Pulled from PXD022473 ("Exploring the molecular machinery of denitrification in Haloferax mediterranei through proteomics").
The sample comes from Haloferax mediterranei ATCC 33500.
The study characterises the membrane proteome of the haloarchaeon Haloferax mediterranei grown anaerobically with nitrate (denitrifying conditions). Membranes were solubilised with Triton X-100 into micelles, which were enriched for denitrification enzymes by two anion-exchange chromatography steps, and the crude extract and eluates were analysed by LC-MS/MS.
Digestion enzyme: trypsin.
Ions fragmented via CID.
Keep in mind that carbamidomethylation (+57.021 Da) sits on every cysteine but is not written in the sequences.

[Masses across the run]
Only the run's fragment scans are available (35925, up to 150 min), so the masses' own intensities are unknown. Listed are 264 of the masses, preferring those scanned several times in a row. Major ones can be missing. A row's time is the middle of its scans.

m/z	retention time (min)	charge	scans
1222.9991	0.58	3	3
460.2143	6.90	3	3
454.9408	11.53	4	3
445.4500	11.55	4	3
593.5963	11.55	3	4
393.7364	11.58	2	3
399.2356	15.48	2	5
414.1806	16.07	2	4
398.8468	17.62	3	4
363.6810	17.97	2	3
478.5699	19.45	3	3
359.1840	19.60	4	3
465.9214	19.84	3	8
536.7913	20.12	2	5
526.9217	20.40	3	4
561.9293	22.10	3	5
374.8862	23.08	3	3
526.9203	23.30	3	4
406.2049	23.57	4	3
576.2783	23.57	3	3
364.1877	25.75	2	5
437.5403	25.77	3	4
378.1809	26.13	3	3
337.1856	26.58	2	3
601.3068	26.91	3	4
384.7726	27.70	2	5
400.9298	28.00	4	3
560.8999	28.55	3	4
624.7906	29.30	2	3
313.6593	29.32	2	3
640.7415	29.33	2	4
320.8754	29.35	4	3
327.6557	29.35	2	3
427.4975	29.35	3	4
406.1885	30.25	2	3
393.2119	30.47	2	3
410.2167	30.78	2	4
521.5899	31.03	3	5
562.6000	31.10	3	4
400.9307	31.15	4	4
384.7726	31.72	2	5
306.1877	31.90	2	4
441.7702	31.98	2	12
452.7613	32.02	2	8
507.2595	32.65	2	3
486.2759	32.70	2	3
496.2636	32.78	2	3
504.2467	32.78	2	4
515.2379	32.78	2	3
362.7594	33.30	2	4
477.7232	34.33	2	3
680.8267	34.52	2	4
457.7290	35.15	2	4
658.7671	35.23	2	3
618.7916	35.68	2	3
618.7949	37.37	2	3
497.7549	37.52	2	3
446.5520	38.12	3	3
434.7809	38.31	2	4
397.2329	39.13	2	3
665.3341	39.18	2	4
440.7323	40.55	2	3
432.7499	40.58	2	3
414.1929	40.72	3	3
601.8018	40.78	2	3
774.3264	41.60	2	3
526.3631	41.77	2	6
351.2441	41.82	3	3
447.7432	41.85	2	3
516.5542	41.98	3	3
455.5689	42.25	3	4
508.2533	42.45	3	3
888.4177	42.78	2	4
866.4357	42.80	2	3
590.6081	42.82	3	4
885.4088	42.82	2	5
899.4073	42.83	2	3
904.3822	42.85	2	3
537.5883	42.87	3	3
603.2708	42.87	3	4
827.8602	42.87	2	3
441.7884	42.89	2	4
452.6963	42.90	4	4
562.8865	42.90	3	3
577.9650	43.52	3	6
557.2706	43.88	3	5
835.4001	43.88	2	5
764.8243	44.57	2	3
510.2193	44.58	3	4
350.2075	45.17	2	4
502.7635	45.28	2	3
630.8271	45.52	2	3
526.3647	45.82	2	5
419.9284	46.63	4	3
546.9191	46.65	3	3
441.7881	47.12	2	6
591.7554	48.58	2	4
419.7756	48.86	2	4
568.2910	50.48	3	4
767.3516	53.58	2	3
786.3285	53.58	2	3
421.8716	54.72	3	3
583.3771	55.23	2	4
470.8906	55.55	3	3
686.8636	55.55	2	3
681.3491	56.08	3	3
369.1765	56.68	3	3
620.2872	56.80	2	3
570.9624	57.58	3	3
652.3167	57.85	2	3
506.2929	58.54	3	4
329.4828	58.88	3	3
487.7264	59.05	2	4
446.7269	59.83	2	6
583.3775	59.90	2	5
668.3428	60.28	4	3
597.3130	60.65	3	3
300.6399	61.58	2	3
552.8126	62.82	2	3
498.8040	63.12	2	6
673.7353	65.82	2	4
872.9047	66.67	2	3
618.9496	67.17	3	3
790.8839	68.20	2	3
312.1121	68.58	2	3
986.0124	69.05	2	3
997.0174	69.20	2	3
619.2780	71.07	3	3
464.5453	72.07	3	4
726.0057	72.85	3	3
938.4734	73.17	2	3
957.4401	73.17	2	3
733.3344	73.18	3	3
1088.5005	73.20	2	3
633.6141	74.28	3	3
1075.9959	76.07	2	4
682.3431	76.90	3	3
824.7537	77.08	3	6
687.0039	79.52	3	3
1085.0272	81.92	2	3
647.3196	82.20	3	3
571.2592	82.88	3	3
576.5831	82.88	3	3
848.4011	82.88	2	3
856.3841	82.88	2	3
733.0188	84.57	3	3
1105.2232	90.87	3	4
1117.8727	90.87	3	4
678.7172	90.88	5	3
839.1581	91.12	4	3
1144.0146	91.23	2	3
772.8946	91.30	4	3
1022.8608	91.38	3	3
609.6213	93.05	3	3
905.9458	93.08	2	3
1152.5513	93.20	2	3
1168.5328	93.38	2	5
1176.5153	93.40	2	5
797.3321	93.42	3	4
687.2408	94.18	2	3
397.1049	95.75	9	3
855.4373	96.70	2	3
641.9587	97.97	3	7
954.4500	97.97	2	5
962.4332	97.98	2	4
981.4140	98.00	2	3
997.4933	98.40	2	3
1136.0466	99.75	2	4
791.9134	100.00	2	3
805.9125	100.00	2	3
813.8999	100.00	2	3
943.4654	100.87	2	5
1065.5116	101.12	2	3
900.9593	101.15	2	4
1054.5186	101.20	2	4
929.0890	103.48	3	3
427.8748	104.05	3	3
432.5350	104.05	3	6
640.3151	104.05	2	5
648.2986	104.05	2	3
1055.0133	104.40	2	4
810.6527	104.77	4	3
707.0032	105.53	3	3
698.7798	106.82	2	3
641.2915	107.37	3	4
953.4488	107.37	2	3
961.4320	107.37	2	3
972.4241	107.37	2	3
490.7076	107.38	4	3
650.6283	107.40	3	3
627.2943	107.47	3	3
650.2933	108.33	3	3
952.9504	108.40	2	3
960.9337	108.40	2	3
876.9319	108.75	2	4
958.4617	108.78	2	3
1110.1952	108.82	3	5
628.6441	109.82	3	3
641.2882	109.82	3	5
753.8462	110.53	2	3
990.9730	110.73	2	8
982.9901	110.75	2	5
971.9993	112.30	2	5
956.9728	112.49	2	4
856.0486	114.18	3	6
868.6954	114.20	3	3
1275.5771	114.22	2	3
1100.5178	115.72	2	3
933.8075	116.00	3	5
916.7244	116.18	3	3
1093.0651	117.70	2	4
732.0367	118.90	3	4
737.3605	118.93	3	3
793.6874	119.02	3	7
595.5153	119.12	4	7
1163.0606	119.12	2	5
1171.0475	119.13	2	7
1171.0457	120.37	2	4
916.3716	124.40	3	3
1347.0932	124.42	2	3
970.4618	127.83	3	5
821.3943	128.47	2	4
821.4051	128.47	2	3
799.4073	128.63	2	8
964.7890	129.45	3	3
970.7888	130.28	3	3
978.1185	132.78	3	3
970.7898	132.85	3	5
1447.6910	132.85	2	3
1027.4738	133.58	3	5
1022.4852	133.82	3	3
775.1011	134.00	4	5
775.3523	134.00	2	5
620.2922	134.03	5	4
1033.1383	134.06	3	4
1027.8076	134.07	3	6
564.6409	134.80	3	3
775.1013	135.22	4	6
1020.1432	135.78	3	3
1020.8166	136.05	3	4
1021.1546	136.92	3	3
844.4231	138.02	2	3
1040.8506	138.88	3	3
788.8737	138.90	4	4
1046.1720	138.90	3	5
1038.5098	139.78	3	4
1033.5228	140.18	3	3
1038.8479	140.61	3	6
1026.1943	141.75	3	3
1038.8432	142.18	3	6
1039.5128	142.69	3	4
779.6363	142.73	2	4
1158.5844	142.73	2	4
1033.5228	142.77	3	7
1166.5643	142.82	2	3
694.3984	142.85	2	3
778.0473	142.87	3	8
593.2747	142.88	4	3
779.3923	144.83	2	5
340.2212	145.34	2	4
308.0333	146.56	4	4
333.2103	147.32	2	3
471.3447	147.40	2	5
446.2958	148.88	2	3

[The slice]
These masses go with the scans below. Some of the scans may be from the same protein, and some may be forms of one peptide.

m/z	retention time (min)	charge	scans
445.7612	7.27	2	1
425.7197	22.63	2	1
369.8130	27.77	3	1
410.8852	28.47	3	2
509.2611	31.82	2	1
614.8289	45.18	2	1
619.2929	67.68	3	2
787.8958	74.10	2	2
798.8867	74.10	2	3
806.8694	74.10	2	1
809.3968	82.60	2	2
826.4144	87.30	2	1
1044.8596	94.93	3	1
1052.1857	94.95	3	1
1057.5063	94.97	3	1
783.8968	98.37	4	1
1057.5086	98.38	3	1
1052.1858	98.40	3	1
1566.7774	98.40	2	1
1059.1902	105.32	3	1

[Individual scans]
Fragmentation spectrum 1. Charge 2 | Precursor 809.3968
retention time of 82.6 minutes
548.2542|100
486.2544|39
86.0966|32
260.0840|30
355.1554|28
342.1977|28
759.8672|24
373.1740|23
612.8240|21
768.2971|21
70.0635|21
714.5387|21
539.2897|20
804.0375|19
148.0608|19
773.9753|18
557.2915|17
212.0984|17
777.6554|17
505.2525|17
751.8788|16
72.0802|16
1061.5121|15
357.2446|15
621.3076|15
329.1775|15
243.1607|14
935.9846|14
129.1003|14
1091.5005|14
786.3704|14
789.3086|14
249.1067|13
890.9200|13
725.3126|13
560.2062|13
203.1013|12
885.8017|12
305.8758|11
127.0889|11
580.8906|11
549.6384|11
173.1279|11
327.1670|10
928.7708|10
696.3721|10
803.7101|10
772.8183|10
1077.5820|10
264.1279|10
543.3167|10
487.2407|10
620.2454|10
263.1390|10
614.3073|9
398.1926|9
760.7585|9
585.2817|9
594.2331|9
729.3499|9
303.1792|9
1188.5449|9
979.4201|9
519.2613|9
Call: (carb)-ESIIAGDIEVPTTTE (prob. 90%)
Source protein: ABC transporter (HFX_1477, I3R4M5)
Peak annotations: y5 (548.2542); b4 (486.2544); imm. L/I (86.0966); b2 (260.0840); b3-18 (355.1554); b3 (373.1740); imm. P (70.0635); b5-18 (539.2897); y1 (148.0608); b5 (557.2915); imm. V (72.0802); y10 (1061.5121); y2 (249.1067); b6 (614.3073); b7 (729.3499)

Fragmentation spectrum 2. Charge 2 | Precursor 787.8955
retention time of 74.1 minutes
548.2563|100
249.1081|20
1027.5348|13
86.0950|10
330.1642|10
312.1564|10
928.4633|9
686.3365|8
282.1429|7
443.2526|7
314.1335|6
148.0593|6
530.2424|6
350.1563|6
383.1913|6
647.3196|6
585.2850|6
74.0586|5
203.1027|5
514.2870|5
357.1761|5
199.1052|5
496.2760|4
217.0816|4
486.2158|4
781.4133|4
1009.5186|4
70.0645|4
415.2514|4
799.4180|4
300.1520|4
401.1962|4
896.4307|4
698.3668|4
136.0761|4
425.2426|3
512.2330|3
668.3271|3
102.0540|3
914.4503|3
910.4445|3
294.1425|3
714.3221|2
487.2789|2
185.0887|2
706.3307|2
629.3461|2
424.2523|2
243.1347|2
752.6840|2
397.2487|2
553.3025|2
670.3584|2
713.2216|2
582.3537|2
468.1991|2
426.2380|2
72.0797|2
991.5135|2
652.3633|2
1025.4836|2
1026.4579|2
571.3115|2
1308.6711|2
Compared with scan 1, this peptide measures about 43.00 Da lighter. The peaks in common include scan 1's y1, y2 and y5. Moved by the same mass: scan 1's b2 to 217.0816, b3 to 330.1642, b4 to 443.2526, b5 to 514.2870, b6 to 571.3115.
Call: ESIIAGDIEVPTTTE (prob. 99%)
Source protein: ABC transporter (HFX_1477, I3R4M5)
Peak annotations: y5 (548.2563); y2 (249.1081); b10 (1027.5348); imm. L/I (86.0950); b3 (330.1642); b3-18 (312.1564); b9 (928.4633); b7 (686.3365); b4 (443.2526); y1 (148.0593); y5-18 (530.2424); y3 (350.1563); y6 (647.3196); imm. T (74.0586); int. TT (203.1027); b5 (514.2870); int. IAGD (357.1761); b5-18 (496.2760); b2 (217.0816); b8-18 (781.4133); b10-18 (1009.5186); imm. P (70.0645); b8 (799.4180); b4-18 (425.2426); b7-18 (668.3271); a1 (102.0540); b9-18 (910.4445); int. IE (243.1347); b6-18 (553.3025); imm. V (72.0797); b6 (571.3115); b13-18 (1308.6711)

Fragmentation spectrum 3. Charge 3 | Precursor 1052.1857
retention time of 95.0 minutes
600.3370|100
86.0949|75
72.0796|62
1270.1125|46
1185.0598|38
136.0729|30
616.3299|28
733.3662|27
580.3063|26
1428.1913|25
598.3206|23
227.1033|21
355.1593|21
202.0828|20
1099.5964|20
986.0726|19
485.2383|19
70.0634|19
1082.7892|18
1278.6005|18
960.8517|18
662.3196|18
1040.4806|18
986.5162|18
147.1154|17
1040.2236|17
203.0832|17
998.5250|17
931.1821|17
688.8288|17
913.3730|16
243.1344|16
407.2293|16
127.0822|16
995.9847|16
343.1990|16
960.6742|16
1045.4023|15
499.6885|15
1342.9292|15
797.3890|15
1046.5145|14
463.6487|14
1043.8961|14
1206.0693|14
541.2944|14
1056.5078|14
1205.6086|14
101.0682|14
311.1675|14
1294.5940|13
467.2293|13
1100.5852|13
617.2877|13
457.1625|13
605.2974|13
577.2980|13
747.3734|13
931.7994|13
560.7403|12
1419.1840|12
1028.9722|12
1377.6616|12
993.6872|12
Call: GGSVTTLGLEEDGIAAVYGNELGSEIPQEVK with a sodium ion in place of a proton (+21.982 Da) (unlocalised) (prob. 40%); none of these (prob. 60%)
Source protein: ABC transporter (HFX_1477, I3R4M5), if the peptide is right
Peak annotations: y5 (600.3370); imm. L/I (86.0949); imm. V (72.0796); y24^2+ (1270.1125); y22^2+ (1185.0598); b7 (616.3299); b7-18 (598.3206); int. PQE (355.1593); b3 (202.0828); y10 (1099.5964); b6-18 (485.2383); imm. P (70.0634); y9 (986.5162); y1 (147.1154); int. LE (243.1344); precursor-17^3+ (1046.5145); y10-18^2+ (541.2944); y27-17^2+ (1419.1840)

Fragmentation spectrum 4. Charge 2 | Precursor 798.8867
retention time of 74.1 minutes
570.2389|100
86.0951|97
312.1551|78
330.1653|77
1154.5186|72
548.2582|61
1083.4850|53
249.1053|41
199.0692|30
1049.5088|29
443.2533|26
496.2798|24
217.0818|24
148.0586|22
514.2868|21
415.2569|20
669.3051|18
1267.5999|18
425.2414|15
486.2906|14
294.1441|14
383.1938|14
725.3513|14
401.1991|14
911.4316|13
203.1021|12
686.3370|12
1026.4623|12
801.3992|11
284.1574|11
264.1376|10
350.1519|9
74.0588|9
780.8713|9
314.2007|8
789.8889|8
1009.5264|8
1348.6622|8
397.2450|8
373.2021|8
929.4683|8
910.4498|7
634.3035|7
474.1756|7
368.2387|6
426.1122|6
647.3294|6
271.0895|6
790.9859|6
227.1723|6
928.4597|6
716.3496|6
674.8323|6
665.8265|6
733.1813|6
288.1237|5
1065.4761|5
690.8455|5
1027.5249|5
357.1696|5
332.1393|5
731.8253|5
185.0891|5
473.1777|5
Call: unknown

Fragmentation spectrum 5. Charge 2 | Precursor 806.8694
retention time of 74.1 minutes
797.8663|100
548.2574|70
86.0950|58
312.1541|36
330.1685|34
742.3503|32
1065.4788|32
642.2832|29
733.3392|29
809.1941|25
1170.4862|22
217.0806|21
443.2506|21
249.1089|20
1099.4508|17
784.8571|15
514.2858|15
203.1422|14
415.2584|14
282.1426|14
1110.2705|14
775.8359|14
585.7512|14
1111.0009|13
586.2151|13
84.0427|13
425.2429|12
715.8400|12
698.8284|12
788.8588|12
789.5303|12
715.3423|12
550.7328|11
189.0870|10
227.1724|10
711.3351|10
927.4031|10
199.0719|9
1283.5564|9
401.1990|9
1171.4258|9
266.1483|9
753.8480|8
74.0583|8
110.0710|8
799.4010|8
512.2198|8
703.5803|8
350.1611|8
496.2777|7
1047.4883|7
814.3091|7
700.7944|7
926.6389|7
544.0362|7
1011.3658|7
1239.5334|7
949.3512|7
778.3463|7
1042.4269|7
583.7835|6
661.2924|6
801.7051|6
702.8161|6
Relative to scan 2, the neutral mass is about 37.95 Da heavier. Recurring here: that scan's b2, b3, b4, b5, y2, y3 and y5. Moved by the same mass: that scan's b10 to 1065.4788.
Call: ESIIAGDIEVPTTTE with a calcium ion in place of two protons (+37.947 Da); the site is not settled (prob. 90%)
Source protein: ABC transporter (HFX_1477, I3R4M5)
Peak annotations: precursor-18^2+ (797.8663); y5 (548.2574); imm. L/I (86.0950); b3-18 (312.1541); b3 (330.1685); b10 (1065.4788); y11 (1170.4862); b2 (217.0806); b4 (443.2506); y2 (249.1089); y10 (1099.4508); b5 (514.2858); a4 (415.2584); b4-18 (425.2429); a2 (189.0870); y8 (927.4031); b2-18 (199.0719); y12 (1283.5564); y3 (350.1611); b5-18 (496.2777); y7 (814.3091); y9 (1042.4269)

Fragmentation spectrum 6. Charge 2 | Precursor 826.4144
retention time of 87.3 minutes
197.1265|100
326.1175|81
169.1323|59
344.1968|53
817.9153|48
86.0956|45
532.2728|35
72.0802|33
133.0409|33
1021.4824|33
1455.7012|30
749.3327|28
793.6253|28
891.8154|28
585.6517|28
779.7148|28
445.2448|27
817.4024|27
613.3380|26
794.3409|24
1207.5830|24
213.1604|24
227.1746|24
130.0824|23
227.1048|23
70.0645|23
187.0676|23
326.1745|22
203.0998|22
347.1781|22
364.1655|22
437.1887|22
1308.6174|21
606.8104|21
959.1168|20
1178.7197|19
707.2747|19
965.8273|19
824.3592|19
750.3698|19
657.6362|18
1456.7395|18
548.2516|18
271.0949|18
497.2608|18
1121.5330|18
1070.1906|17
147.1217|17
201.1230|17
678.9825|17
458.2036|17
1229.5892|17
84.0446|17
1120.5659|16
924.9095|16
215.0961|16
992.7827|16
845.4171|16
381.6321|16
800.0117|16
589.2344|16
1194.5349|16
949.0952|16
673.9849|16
Call: PVFTSVGNVVNDEFK (prob. 40%); none of these (prob. 60%)
Source protein: ABC transporter (HFX_1477, I3R4M5), if the peptide is right
Peak annotations: b2 (197.1265); a2 (169.1323); b3 (344.1968); precursor-17^2+ (817.9153); b5 (532.2728); imm. V (72.0802); y9 (1021.4824); y13 (1455.7012); b4 (445.2448); precursor-18^2+ (817.4024); b6-18 (613.3380); y11 (1207.5830); imm. P (70.0645); y12 (1308.6174); b12 (1229.5892); imm. E-18 (84.0446); y10 (1120.5659)

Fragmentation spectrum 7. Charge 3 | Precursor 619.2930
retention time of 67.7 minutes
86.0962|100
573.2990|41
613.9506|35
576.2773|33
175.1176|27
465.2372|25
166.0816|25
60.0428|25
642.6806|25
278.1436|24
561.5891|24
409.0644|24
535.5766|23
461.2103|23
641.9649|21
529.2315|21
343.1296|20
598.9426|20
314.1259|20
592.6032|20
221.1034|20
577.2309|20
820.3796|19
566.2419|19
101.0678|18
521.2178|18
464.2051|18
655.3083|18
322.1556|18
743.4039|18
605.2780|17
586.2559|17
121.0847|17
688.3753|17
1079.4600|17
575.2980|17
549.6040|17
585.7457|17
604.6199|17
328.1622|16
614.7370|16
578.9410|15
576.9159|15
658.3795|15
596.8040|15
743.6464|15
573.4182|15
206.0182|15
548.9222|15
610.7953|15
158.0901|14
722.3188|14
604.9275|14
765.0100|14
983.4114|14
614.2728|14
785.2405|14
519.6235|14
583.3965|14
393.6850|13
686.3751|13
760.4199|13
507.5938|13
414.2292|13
Call: SRESIIAGDIEVPTTTE with a calcium ion in place of two protons (+37.947 Da); the site is not settled (prob. 30%); none of these (prob. 70%)
Source protein: ABC transporter (HFX_1477, I3R4M5), if the peptide is right
Peak annotations: imm. L/I (86.0962); b5 (573.2990); b9^2+ (465.2372); b5-18^2+ (278.1436); b11^2+ (605.2780); b6 (686.3751)

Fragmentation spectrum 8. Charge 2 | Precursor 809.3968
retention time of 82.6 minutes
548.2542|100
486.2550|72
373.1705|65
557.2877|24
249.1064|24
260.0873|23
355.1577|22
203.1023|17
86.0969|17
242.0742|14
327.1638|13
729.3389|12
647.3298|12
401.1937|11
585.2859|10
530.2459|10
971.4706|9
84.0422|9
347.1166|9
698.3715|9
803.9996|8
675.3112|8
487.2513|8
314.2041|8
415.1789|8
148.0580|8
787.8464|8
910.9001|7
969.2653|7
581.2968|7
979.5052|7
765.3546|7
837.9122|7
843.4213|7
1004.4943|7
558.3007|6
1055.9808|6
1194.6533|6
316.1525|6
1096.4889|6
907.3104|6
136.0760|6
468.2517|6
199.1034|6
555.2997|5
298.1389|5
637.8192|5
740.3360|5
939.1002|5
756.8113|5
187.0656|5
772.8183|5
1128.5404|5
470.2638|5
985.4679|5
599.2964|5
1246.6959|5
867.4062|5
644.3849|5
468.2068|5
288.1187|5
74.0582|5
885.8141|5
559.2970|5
Same precursor as scan 1 and at about the same time. Recurring here: that scan's b2, b3, b4, b5, b7, y1, y2 and y5.
Call: (carb)-ESIIAGDIEVPTTTE (prob. 90%)
Source protein: ABC transporter (HFX_1477, I3R4M5)
Peak annotations: y5 (548.2542); b4 (486.2550); b3 (373.1705); b5 (557.2877); y2 (249.1064); b2 (260.0873); b3-18 (355.1577); int. TT (203.1023); imm. L/I (86.0969); b2-18 (242.0742); b7 (729.3389); y6 (647.3298); y5-18 (530.2459); b9 (971.4706); int. SII (314.2041); int. GDIE (415.1789); y1 (148.0580); y9 (1004.4943); b4-18 (468.2517)

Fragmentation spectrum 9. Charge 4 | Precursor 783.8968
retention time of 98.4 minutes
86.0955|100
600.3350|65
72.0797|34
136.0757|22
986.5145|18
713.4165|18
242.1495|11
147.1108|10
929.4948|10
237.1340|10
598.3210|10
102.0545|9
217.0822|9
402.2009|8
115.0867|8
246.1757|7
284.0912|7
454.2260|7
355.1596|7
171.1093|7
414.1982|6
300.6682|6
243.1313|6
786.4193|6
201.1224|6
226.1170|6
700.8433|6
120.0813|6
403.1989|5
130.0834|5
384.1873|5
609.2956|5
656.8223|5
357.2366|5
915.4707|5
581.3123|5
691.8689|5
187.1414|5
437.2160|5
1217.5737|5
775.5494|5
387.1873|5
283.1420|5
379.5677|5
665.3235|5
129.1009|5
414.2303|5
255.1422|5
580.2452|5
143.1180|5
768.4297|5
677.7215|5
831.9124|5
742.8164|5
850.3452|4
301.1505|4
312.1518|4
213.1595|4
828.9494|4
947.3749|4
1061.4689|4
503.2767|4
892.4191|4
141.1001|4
Call: GGSVTTLGLEEDGIAAVYGNELGSEIPQEVK (prob. 90%)
Source protein: ABC transporter (HFX_1477, I3R4M5)
Peak annotations: imm. L/I (86.0955); y5 (600.3350); imm. V (72.0797); imm. Y (136.0757); y9 (986.5145); y6 (713.4165); int. GIA (242.1495); y1 (147.1108); y8 (929.4948); b7-18 (598.3210); imm. E (102.0545); int. SE (217.0822); b5 (402.2009); int. PQEV (454.2260); int. PQE (355.1596); int. GNEL (414.1982); y5^2+ (300.6682); int. LE (243.1313); int. VT (201.1224); int. PQ (226.1170); b5-18 (384.1873); b10 (915.4707); int. ELGS (387.1873); b4-18 (283.1420); y1-18 (129.1009); b9-18 (768.4297); b4 (301.1505); y4 (503.2767)

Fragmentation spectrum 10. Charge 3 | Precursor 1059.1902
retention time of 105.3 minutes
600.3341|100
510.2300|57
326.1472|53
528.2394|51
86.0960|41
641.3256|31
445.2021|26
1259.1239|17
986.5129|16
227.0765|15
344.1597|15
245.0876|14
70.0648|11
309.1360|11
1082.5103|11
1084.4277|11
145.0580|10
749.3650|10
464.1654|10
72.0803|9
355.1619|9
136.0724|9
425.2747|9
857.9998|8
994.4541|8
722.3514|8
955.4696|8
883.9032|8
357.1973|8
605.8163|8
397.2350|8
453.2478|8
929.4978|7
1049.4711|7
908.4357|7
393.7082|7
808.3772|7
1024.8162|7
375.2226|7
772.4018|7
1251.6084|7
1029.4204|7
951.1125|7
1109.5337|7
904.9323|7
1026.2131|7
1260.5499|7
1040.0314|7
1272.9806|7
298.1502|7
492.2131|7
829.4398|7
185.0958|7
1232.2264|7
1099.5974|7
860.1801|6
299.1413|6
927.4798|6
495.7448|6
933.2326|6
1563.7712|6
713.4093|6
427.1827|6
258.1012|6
Call: (carb)-GGSVTTLGLEEDGIAAVYGNELGSEIPQEVK (prob. 40%); none of these (prob. 60%)
Source protein: ABC transporter (HFX_1477, I3R4M5), if the peptide is right
Peak annotations: y5 (600.3341); b4-18 (326.1472); b6-18 (528.2394); imm. L/I (86.0960); b7-18 (641.3256); b5 (445.2021); y24^2+ (1259.1239); y9 (986.5129); b3-18 (227.0765); b4 (344.1597); b3 (245.0876); imm. P (70.0648); imm. V (72.0803); int. PQE (355.1619); y11-18^2+ (605.8163); y8 (929.4978); y3 (375.2226); y21^2+ (1109.5337); b9 (829.4398); y10 (1099.5974); y6 (713.4093)

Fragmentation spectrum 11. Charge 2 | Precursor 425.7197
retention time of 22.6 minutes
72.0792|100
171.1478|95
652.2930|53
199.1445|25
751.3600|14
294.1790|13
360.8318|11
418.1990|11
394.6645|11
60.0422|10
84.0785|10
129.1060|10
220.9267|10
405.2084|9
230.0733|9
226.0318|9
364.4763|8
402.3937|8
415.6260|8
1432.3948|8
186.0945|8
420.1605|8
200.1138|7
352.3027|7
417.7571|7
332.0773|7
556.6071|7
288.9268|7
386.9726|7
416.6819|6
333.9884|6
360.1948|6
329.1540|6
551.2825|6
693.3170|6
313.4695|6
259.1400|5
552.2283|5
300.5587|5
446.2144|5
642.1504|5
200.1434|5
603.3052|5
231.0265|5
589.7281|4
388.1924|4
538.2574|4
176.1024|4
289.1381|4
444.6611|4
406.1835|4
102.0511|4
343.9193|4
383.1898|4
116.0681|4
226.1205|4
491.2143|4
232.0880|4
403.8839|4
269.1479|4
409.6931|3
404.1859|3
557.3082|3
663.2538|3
Call: VVNDEFK (prob. 90%)
Source protein: ABC transporter (HFX_1477, I3R4M5)
Peak annotations: imm. V (72.0792); a2 (171.1478); y5 (652.2930); b2 (199.1445); y6 (751.3600); y2 (294.1790); y3-18 (405.2084); y4 (538.2574)

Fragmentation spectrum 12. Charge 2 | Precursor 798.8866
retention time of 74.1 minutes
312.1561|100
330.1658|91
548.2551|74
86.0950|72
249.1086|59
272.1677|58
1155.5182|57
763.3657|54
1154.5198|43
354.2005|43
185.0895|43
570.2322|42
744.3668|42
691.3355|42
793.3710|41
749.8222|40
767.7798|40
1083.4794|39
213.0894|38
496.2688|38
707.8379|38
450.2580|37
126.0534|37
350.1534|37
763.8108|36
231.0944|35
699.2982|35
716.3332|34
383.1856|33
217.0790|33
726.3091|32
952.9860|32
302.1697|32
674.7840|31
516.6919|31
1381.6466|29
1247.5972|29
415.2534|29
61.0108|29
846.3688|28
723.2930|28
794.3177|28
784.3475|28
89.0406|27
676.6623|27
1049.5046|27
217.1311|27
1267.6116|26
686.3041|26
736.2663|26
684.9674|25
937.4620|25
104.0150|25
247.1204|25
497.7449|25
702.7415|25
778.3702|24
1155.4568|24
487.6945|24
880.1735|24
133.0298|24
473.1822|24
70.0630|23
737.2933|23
Compared with scan 2, the neutral mass is about 21.98 Da heavier. Recurring here: that scan's b2, b3, y2, y3 and y5. Shifted by that mass: that scan's b10 to 1049.5046.
Call: ESIIAGDIEVPTTTE + a sodium ion in place of a proton (+21.982 Da) (site open) (prob. 90%)
Source protein: ABC transporter (HFX_1477, I3R4M5)
Peak annotations: b3-18 (312.1561); b3 (330.1658); y5 (548.2551); imm. L/I (86.0950); y2 (249.1086); y11 13C (1155.5182); y11 (1154.5198); y10 (1083.4794); b5-18 (496.2688); y3 (350.1534); y2-18 (231.0944); b2 (217.0790); a3 (302.1697); b12 (1247.5972); b10 (1049.5046); y12 (1267.6116); imm. P (70.0630)

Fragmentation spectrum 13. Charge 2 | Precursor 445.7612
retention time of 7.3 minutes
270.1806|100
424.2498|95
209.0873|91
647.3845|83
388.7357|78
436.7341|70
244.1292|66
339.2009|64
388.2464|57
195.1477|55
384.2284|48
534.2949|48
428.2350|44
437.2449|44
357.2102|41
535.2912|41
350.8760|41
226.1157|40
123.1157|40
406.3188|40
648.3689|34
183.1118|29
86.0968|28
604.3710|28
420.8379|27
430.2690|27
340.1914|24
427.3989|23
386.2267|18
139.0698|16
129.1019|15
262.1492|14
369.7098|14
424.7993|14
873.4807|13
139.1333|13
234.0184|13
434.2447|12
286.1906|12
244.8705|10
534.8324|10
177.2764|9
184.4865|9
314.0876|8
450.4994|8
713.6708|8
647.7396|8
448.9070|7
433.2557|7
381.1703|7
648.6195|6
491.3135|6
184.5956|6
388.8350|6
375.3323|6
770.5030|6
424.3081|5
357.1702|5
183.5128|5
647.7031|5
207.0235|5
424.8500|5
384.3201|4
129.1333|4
Call: DKLTK(carb)SR (prob. 85%); none of these (prob. 15%)
Source protein: ABC transporter (HFX_1477, I3R4M5)
Peak annotations: y5 (647.3845); b2 (244.1292); b3-18 (339.2009); y6^2+ (388.2464); y4 (534.2949); precursor-17^2+ (437.2449); b3 (357.2102); b2-18 (226.1157); imm. L/I (86.0968); b3-17 (340.1914); y2 (262.1492); y3 (433.2557)

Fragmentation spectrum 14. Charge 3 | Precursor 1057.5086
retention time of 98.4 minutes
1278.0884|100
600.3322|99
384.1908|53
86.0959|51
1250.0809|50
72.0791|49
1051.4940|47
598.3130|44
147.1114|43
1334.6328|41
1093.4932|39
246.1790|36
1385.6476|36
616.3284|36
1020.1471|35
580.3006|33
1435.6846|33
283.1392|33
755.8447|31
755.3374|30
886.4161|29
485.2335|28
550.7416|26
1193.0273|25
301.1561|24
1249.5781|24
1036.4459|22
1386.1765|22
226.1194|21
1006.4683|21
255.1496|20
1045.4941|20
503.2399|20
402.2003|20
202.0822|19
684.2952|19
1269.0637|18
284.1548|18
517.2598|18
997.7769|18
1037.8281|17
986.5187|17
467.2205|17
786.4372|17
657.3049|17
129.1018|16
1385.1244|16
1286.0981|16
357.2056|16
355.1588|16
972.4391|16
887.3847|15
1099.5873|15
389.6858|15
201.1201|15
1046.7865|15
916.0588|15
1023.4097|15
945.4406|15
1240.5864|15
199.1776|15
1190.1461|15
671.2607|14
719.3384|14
Call: no peptide assigned

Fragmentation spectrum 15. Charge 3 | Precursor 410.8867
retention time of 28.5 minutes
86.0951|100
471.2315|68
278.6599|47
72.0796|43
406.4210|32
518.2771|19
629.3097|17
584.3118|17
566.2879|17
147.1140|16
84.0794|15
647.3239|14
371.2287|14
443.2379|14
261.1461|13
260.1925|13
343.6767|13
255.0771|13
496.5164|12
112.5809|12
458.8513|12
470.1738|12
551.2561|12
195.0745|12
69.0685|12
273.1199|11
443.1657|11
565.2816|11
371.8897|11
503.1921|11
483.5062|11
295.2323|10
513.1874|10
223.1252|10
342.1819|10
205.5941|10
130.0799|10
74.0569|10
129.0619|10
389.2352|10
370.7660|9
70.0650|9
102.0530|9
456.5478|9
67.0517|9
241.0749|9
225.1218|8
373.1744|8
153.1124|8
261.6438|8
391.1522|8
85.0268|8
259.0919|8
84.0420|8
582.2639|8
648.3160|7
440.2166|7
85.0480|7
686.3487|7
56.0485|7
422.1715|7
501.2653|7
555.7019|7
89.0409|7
Call: GRQEIEEELK (prob. 90%)
Source protein: Sec-independent protein translocase protein TatA (tatA, I3R3D3)
Peak annotations: imm. L/I (86.0951); b4 (471.2315); y4 (518.2771); y5-18 (629.3097); b5 (584.3118); y1 (147.1140); imm. K-17 (84.0794); y5 (647.3239); y3-18 (371.2287); y2 (260.1925); b3 (342.1819); y3 (389.2352); imm. E (102.0530); y4-17 (501.2653)

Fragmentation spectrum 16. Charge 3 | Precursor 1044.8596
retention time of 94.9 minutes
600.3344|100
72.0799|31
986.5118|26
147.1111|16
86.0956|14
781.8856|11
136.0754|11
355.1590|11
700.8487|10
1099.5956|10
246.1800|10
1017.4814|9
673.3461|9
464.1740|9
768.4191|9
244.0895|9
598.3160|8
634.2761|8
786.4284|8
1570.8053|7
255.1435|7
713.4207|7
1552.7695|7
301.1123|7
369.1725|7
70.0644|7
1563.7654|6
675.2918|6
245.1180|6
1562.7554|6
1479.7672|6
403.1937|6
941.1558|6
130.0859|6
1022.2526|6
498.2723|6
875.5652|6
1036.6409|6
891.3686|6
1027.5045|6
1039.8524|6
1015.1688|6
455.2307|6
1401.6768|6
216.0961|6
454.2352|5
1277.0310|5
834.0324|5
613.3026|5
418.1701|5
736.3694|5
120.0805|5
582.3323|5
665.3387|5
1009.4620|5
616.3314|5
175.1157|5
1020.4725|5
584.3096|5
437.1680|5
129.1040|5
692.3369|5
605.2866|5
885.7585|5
Same neutral mass as scan 9, at another charge, but 3 min earlier. Shared peaks include that scan's y1, y5, y6 and y9.
Call: GGSVTTLGLEEDGIAAVYGNELGSEIPQEVK (prob. 90%)
Source protein: ABC transporter (HFX_1477, I3R4M5)
Peak annotations: y5 (600.3344); imm. V (72.0799); y9 (986.5118); y1 (147.1111); imm. L/I (86.0956); y14^2+ (781.8856); imm. Y (136.0754); int. PQE (355.1590); y10 (1099.5956); y2 (246.1800); b8 (673.3461); int. YGNE (464.1740); b9-18 (768.4191); int. NE (244.0895); b7-18 (598.3160); b9 (786.4284); b17 (1570.8053); y6 (713.4207); b17-18 (1552.7695); int. GNE (301.1123); imm. P (70.0644); y14 13C (1563.7654); y14 (1562.7554); y1-17 (130.0859); int. NE-28 (216.0961); y5-18 (582.3323); b7 (616.3314)

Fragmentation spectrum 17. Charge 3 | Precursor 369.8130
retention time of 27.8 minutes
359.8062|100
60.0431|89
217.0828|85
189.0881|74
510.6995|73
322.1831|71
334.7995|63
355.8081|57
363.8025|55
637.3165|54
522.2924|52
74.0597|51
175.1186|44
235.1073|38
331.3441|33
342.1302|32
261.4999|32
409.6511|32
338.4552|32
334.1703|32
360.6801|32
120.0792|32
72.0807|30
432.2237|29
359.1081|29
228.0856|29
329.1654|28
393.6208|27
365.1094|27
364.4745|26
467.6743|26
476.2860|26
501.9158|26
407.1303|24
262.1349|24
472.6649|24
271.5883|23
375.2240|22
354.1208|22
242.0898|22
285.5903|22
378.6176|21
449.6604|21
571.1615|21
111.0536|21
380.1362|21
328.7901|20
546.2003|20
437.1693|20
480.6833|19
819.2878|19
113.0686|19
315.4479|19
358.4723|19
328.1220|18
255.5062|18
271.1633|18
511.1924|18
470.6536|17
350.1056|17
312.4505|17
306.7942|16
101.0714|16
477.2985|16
Call: SSGQAMGEFR plus a calcium ion in place of two protons (+37.947 Da), site not determined (prob. 40%); none of these (prob. 60%)
Source protein: Sec-independent protein translocase protein TatA (tatA, I3R3D3), if the peptide is right
Peak annotations: imm. S (60.0431); y9^2+ (510.6995); y2 (322.1831); precursor-18^3+ (363.8025); y1 (175.1186); imm. F (120.0792); y4 (546.2003); imm. Q (101.0714)

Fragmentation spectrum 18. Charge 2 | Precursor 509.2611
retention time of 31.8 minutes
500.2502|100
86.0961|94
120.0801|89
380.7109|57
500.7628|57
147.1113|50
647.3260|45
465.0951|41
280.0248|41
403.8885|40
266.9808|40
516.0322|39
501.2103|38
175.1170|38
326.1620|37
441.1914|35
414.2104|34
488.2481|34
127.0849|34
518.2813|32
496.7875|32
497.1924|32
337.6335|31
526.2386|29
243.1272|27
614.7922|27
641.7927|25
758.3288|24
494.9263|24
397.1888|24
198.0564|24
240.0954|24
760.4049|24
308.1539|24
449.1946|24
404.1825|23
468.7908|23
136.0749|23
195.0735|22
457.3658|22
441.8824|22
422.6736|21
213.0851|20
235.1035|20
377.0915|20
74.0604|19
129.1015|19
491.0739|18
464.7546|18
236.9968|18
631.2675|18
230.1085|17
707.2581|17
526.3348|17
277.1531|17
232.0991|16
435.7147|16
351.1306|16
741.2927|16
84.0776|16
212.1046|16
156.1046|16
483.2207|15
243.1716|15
Compared with scan 15, this peptide measures about 213.13 Da lighter. The peaks in common include scan 15's y1, y4 and y5.
Call: QEIEEELK (prob. 98%)
Source protein: Sec-independent protein translocase protein TatA (tatA, I3R3D3)
Peak annotations: precursor-18^2+ (500.2502); imm. L/I (86.0961); y6^2+ (380.7109); y1 (147.1113); y5 (647.3260); y4 (518.2813); b6 (758.3288); b2-18 (240.0954); y6 (760.4049); y1-18 (129.1015); b6-17 (741.2927); y2-17 (243.1716)

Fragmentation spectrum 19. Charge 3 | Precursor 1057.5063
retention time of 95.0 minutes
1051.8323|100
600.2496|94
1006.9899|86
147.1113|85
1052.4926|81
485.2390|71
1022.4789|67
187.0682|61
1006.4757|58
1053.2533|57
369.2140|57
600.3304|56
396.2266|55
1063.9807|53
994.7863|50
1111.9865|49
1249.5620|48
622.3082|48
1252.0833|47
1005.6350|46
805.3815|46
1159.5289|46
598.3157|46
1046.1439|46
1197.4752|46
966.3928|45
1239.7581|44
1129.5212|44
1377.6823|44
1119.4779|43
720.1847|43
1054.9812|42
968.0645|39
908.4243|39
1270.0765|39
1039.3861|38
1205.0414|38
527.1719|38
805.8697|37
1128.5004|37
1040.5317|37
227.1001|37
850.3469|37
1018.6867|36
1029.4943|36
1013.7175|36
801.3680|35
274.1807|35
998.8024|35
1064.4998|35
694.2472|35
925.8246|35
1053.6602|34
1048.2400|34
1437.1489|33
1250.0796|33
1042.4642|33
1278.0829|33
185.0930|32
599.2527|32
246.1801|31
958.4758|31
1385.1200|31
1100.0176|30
Call: GGSVTTLGLEEDGIAAVYGNELGSEIPQEVK plus a calcium ion in place of two protons (+37.947 Da), site not determined (prob. 40%); none of these (prob. 60%)
Source protein: ABC transporter (HFX_1477, I3R4M5), if the peptide is right
Peak annotations: precursor-17^3+ (1051.8323); y1 (147.1113); b6-18 (485.2390); y19^2+ (1006.4757); y5 (600.3304); y20^2+ (1063.9807); y23^2+ (1249.5620); b12 (1159.5289); b7-18 (598.3157); y20-18^2+ (1054.9812); y21^2+ (1128.5004); y24^2+ (1278.0829); y2 (246.1801); y26^2+ (1385.1200)

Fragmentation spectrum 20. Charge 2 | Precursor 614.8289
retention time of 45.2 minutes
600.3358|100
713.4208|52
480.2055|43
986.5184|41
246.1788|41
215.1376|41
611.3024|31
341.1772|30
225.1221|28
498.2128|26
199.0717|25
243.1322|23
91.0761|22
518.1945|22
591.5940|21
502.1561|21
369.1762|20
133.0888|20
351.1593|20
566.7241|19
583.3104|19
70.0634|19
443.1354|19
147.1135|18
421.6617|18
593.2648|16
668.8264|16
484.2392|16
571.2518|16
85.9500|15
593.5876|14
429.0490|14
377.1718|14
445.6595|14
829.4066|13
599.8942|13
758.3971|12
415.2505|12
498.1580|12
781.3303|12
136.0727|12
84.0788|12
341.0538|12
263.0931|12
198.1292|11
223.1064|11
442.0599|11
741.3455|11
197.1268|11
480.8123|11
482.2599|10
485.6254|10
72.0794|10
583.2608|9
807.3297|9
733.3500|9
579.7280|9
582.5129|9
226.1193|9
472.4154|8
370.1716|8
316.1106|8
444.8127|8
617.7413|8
Compared with scan 16, the neutral mass is about 1903.91 Da lighter. Shared peaks include scan 16's y1, y2, y5, y6 and y9.
Call: ELGSEIPQEVK (prob. 99%)
Source protein: ABC transporter (HFX_1477, I3R4M5)
Peak annotations: y5 (600.3358); y6 (713.4208); y9 (986.5184); y2 (246.1788); a2 (215.1376); b6-18 (611.3024); b2-18 (225.1221); b5-18 (498.2128); b2 (243.1322); b4-18 (369.1762); y5-17 (583.3104); imm. P (70.0634); y1 (147.1135); imm. V (72.0794)

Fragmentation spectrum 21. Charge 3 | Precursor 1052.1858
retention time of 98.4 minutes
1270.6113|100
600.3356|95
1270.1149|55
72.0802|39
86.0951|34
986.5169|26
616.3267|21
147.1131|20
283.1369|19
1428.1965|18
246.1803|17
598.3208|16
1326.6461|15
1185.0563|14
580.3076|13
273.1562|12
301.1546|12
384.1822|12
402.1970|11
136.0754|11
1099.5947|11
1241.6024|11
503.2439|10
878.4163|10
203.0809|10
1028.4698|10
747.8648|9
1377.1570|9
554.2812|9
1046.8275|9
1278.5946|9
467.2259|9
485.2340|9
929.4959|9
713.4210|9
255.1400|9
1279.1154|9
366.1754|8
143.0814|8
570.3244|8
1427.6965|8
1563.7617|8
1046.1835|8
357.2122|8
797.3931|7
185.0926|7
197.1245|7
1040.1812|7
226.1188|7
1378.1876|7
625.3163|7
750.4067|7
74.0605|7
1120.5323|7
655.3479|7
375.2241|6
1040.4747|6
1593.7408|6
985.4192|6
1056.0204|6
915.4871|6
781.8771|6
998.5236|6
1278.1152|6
Compared with scan 9, this peptide measures about 21.98 Da heavier. The peaks in common include scan 9's b4, b5, b10, y1, y5, y6, y8 and y9.
Call: GGSVTTLGLEEDGIAAVYGNELGSEIPQEVK and a sodium ion in place of a proton (+21.982 Da), position not fixed by the fragments (prob. 90%)
Source protein: ABC transporter (HFX_1477, I3R4M5)
Peak annotations: y24^2+ 13C (1270.6113); y5 (600.3356); y24^2+ (1270.1149); imm. V (72.0802); imm. L/I (86.0951); y9 (986.5169); b7 (616.3267); y1 (147.1131); b4-18 (283.1369); y27^2+ 13C (1428.1965); y2 (246.1803); b7-18 (598.3208); y25^2+ (1326.6461); y22^2+ (1185.0563); a4 (273.1562); b4 (301.1546); b5-18 (384.1822); b5 (402.1970); imm. Y (136.0754); y10 (1099.5947); y23^2+ (1241.6024); b6 (503.2439); y26^2+ (1377.1570); b6-18 (485.2340); y8 (929.4959); y6 (713.4210); int. AA (143.0814); y27^2+ (1427.6965); precursor-18^3+ (1046.1835); y6^2+ (357.2122); int. PQ (226.1188); y1^2+ (74.0605); y21^2+ (1120.5323); b8-18 (655.3479); y3 (375.2241); y20^2+ (1056.0204); b10 (915.4871); y14^2+ (781.8771)

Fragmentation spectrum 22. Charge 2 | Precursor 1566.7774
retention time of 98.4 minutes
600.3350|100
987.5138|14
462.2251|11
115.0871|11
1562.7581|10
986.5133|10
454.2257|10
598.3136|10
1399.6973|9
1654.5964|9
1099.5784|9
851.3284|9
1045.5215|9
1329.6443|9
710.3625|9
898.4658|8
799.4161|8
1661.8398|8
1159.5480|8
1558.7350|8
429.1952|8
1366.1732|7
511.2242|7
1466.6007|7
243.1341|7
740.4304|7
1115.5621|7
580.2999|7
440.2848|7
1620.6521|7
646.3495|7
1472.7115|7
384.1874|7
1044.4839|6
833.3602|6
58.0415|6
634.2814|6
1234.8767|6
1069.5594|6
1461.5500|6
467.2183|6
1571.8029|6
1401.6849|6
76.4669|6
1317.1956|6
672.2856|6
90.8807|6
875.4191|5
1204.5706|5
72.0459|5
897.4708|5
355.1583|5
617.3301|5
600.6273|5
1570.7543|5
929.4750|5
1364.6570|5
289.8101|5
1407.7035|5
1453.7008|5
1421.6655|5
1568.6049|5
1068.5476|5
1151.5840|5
Same neutral mass as scan 16, at another charge, but 3 min later. Recurring here: that scan's y5, y9, y10 and y14.
Call: GGSVTTLGLEEDGIAAVYGNELGSEIPQEVK (prob. 90%)
Source protein: ABC transporter (HFX_1477, I3R4M5)
Peak annotations: y5 (600.3350); y19^2+ (987.5138); y14 (1562.7581); y9 (986.5133); int. PQEV (454.2257); b7-18 (598.3136); y13 (1399.6973); y10 (1099.5784); b14 (1329.6443); y15 (1661.8398); b12 (1159.5480); int. GLEE (429.1952); y26^2+ (1366.1732); int. LE (243.1341); b5-18 (384.1874); b10-18 (897.4708); int. PQE (355.1583); y27-18^2+ (1407.7035); b16-18 (1453.7008)

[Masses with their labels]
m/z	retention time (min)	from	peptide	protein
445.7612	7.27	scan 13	DKLTK(carb)SR	ABC transporter (I3R4M5)
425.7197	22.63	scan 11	VVNDEFK	ABC transporter (I3R4M5)
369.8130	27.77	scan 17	SSGQAMGEFR + a calcium ion in place of two protons (+37.947 Da) (site open) (only a guess)	tatA, if the peptide is right
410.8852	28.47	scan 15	GRQEIEEELK	tatA
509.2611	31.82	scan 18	QEIEEELK	tatA
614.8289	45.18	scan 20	ELGSEIPQEVK	ABC transporter (I3R4M5)
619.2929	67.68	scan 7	SRESIIAGDIEVPTTTE with a calcium ion in place of two protons (+37.947 Da); the site is not settled (only a guess)	ABC transporter (I3R4M5), if the peptide is right
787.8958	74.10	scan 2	ESIIAGDIEVPTTTE	ABC transporter (I3R4M5)
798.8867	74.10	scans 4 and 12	ESIIAGDIEVPTTTE + a sodium ion in place of a proton (+21.982 Da) (site open)	ABC transporter (I3R4M5)
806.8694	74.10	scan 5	ESIIAGDIEVPTTTE with a calcium ion in place of two protons (+37.947 Da) (unlocalised)	ABC transporter (I3R4M5)
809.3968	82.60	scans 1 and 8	(carb)-ESIIAGDIEVPTTTE	ABC transporter (I3R4M5)
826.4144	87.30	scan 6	PVFTSVGNVVNDEFK (only a guess)	ABC transporter (I3R4M5), if the peptide is right
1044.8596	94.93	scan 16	GGSVTTLGLEEDGIAAVYGNELGSEIPQEVK	ABC transporter (I3R4M5)
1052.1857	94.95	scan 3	GGSVTTLGLEEDGIAAVYGNELGSEIPQEVK + a sodium ion in place of a proton (+21.982 Da) (site open) (only a guess)	ABC transporter (I3R4M5), if the peptide is right
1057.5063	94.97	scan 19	GGSVTTLGLEEDGIAAVYGNELGSEIPQEVK and a calcium ion in place of two protons (+37.947 Da), position not fixed by the fragments (only a guess)	ABC transporter (I3R4M5), if the peptide is right
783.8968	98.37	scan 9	GGSVTTLGLEEDGIAAVYGNELGSEIPQEVK	ABC transporter (I3R4M5)
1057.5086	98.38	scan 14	unknown	-
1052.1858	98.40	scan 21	GGSVTTLGLEEDGIAAVYGNELGSEIPQEVK with a sodium ion in place of a proton (+21.982 Da) (unlocalised)	ABC transporter (I3R4M5)
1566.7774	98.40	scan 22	GGSVTTLGLEEDGIAAVYGNELGSEIPQEVK	ABC transporter (I3R4M5)
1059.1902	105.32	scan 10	(carb)-GGSVTTLGLEEDGIAAVYGNELGSEIPQEVK (only a guess)	ABC transporter (I3R4M5), if the peptide is right

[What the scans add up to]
- Scans 1, 2, 5, 8, 9, 11, 12, 13, 16, 20, 21 and 22: 5 peptides of ABC transporter (HFX_1477, I3R4M5). These scans cover residues 315-374 of its 374 residues. Scans 3, 6, 7, 10 and 19 may belong here too.
- Scans 15 and 18: 2 peptides of Sec-independent protein translocase protein TatA (tatA, I3R3D3). These scans cover residues 50-59 of its 95 residues. Scan 17 may belong here too.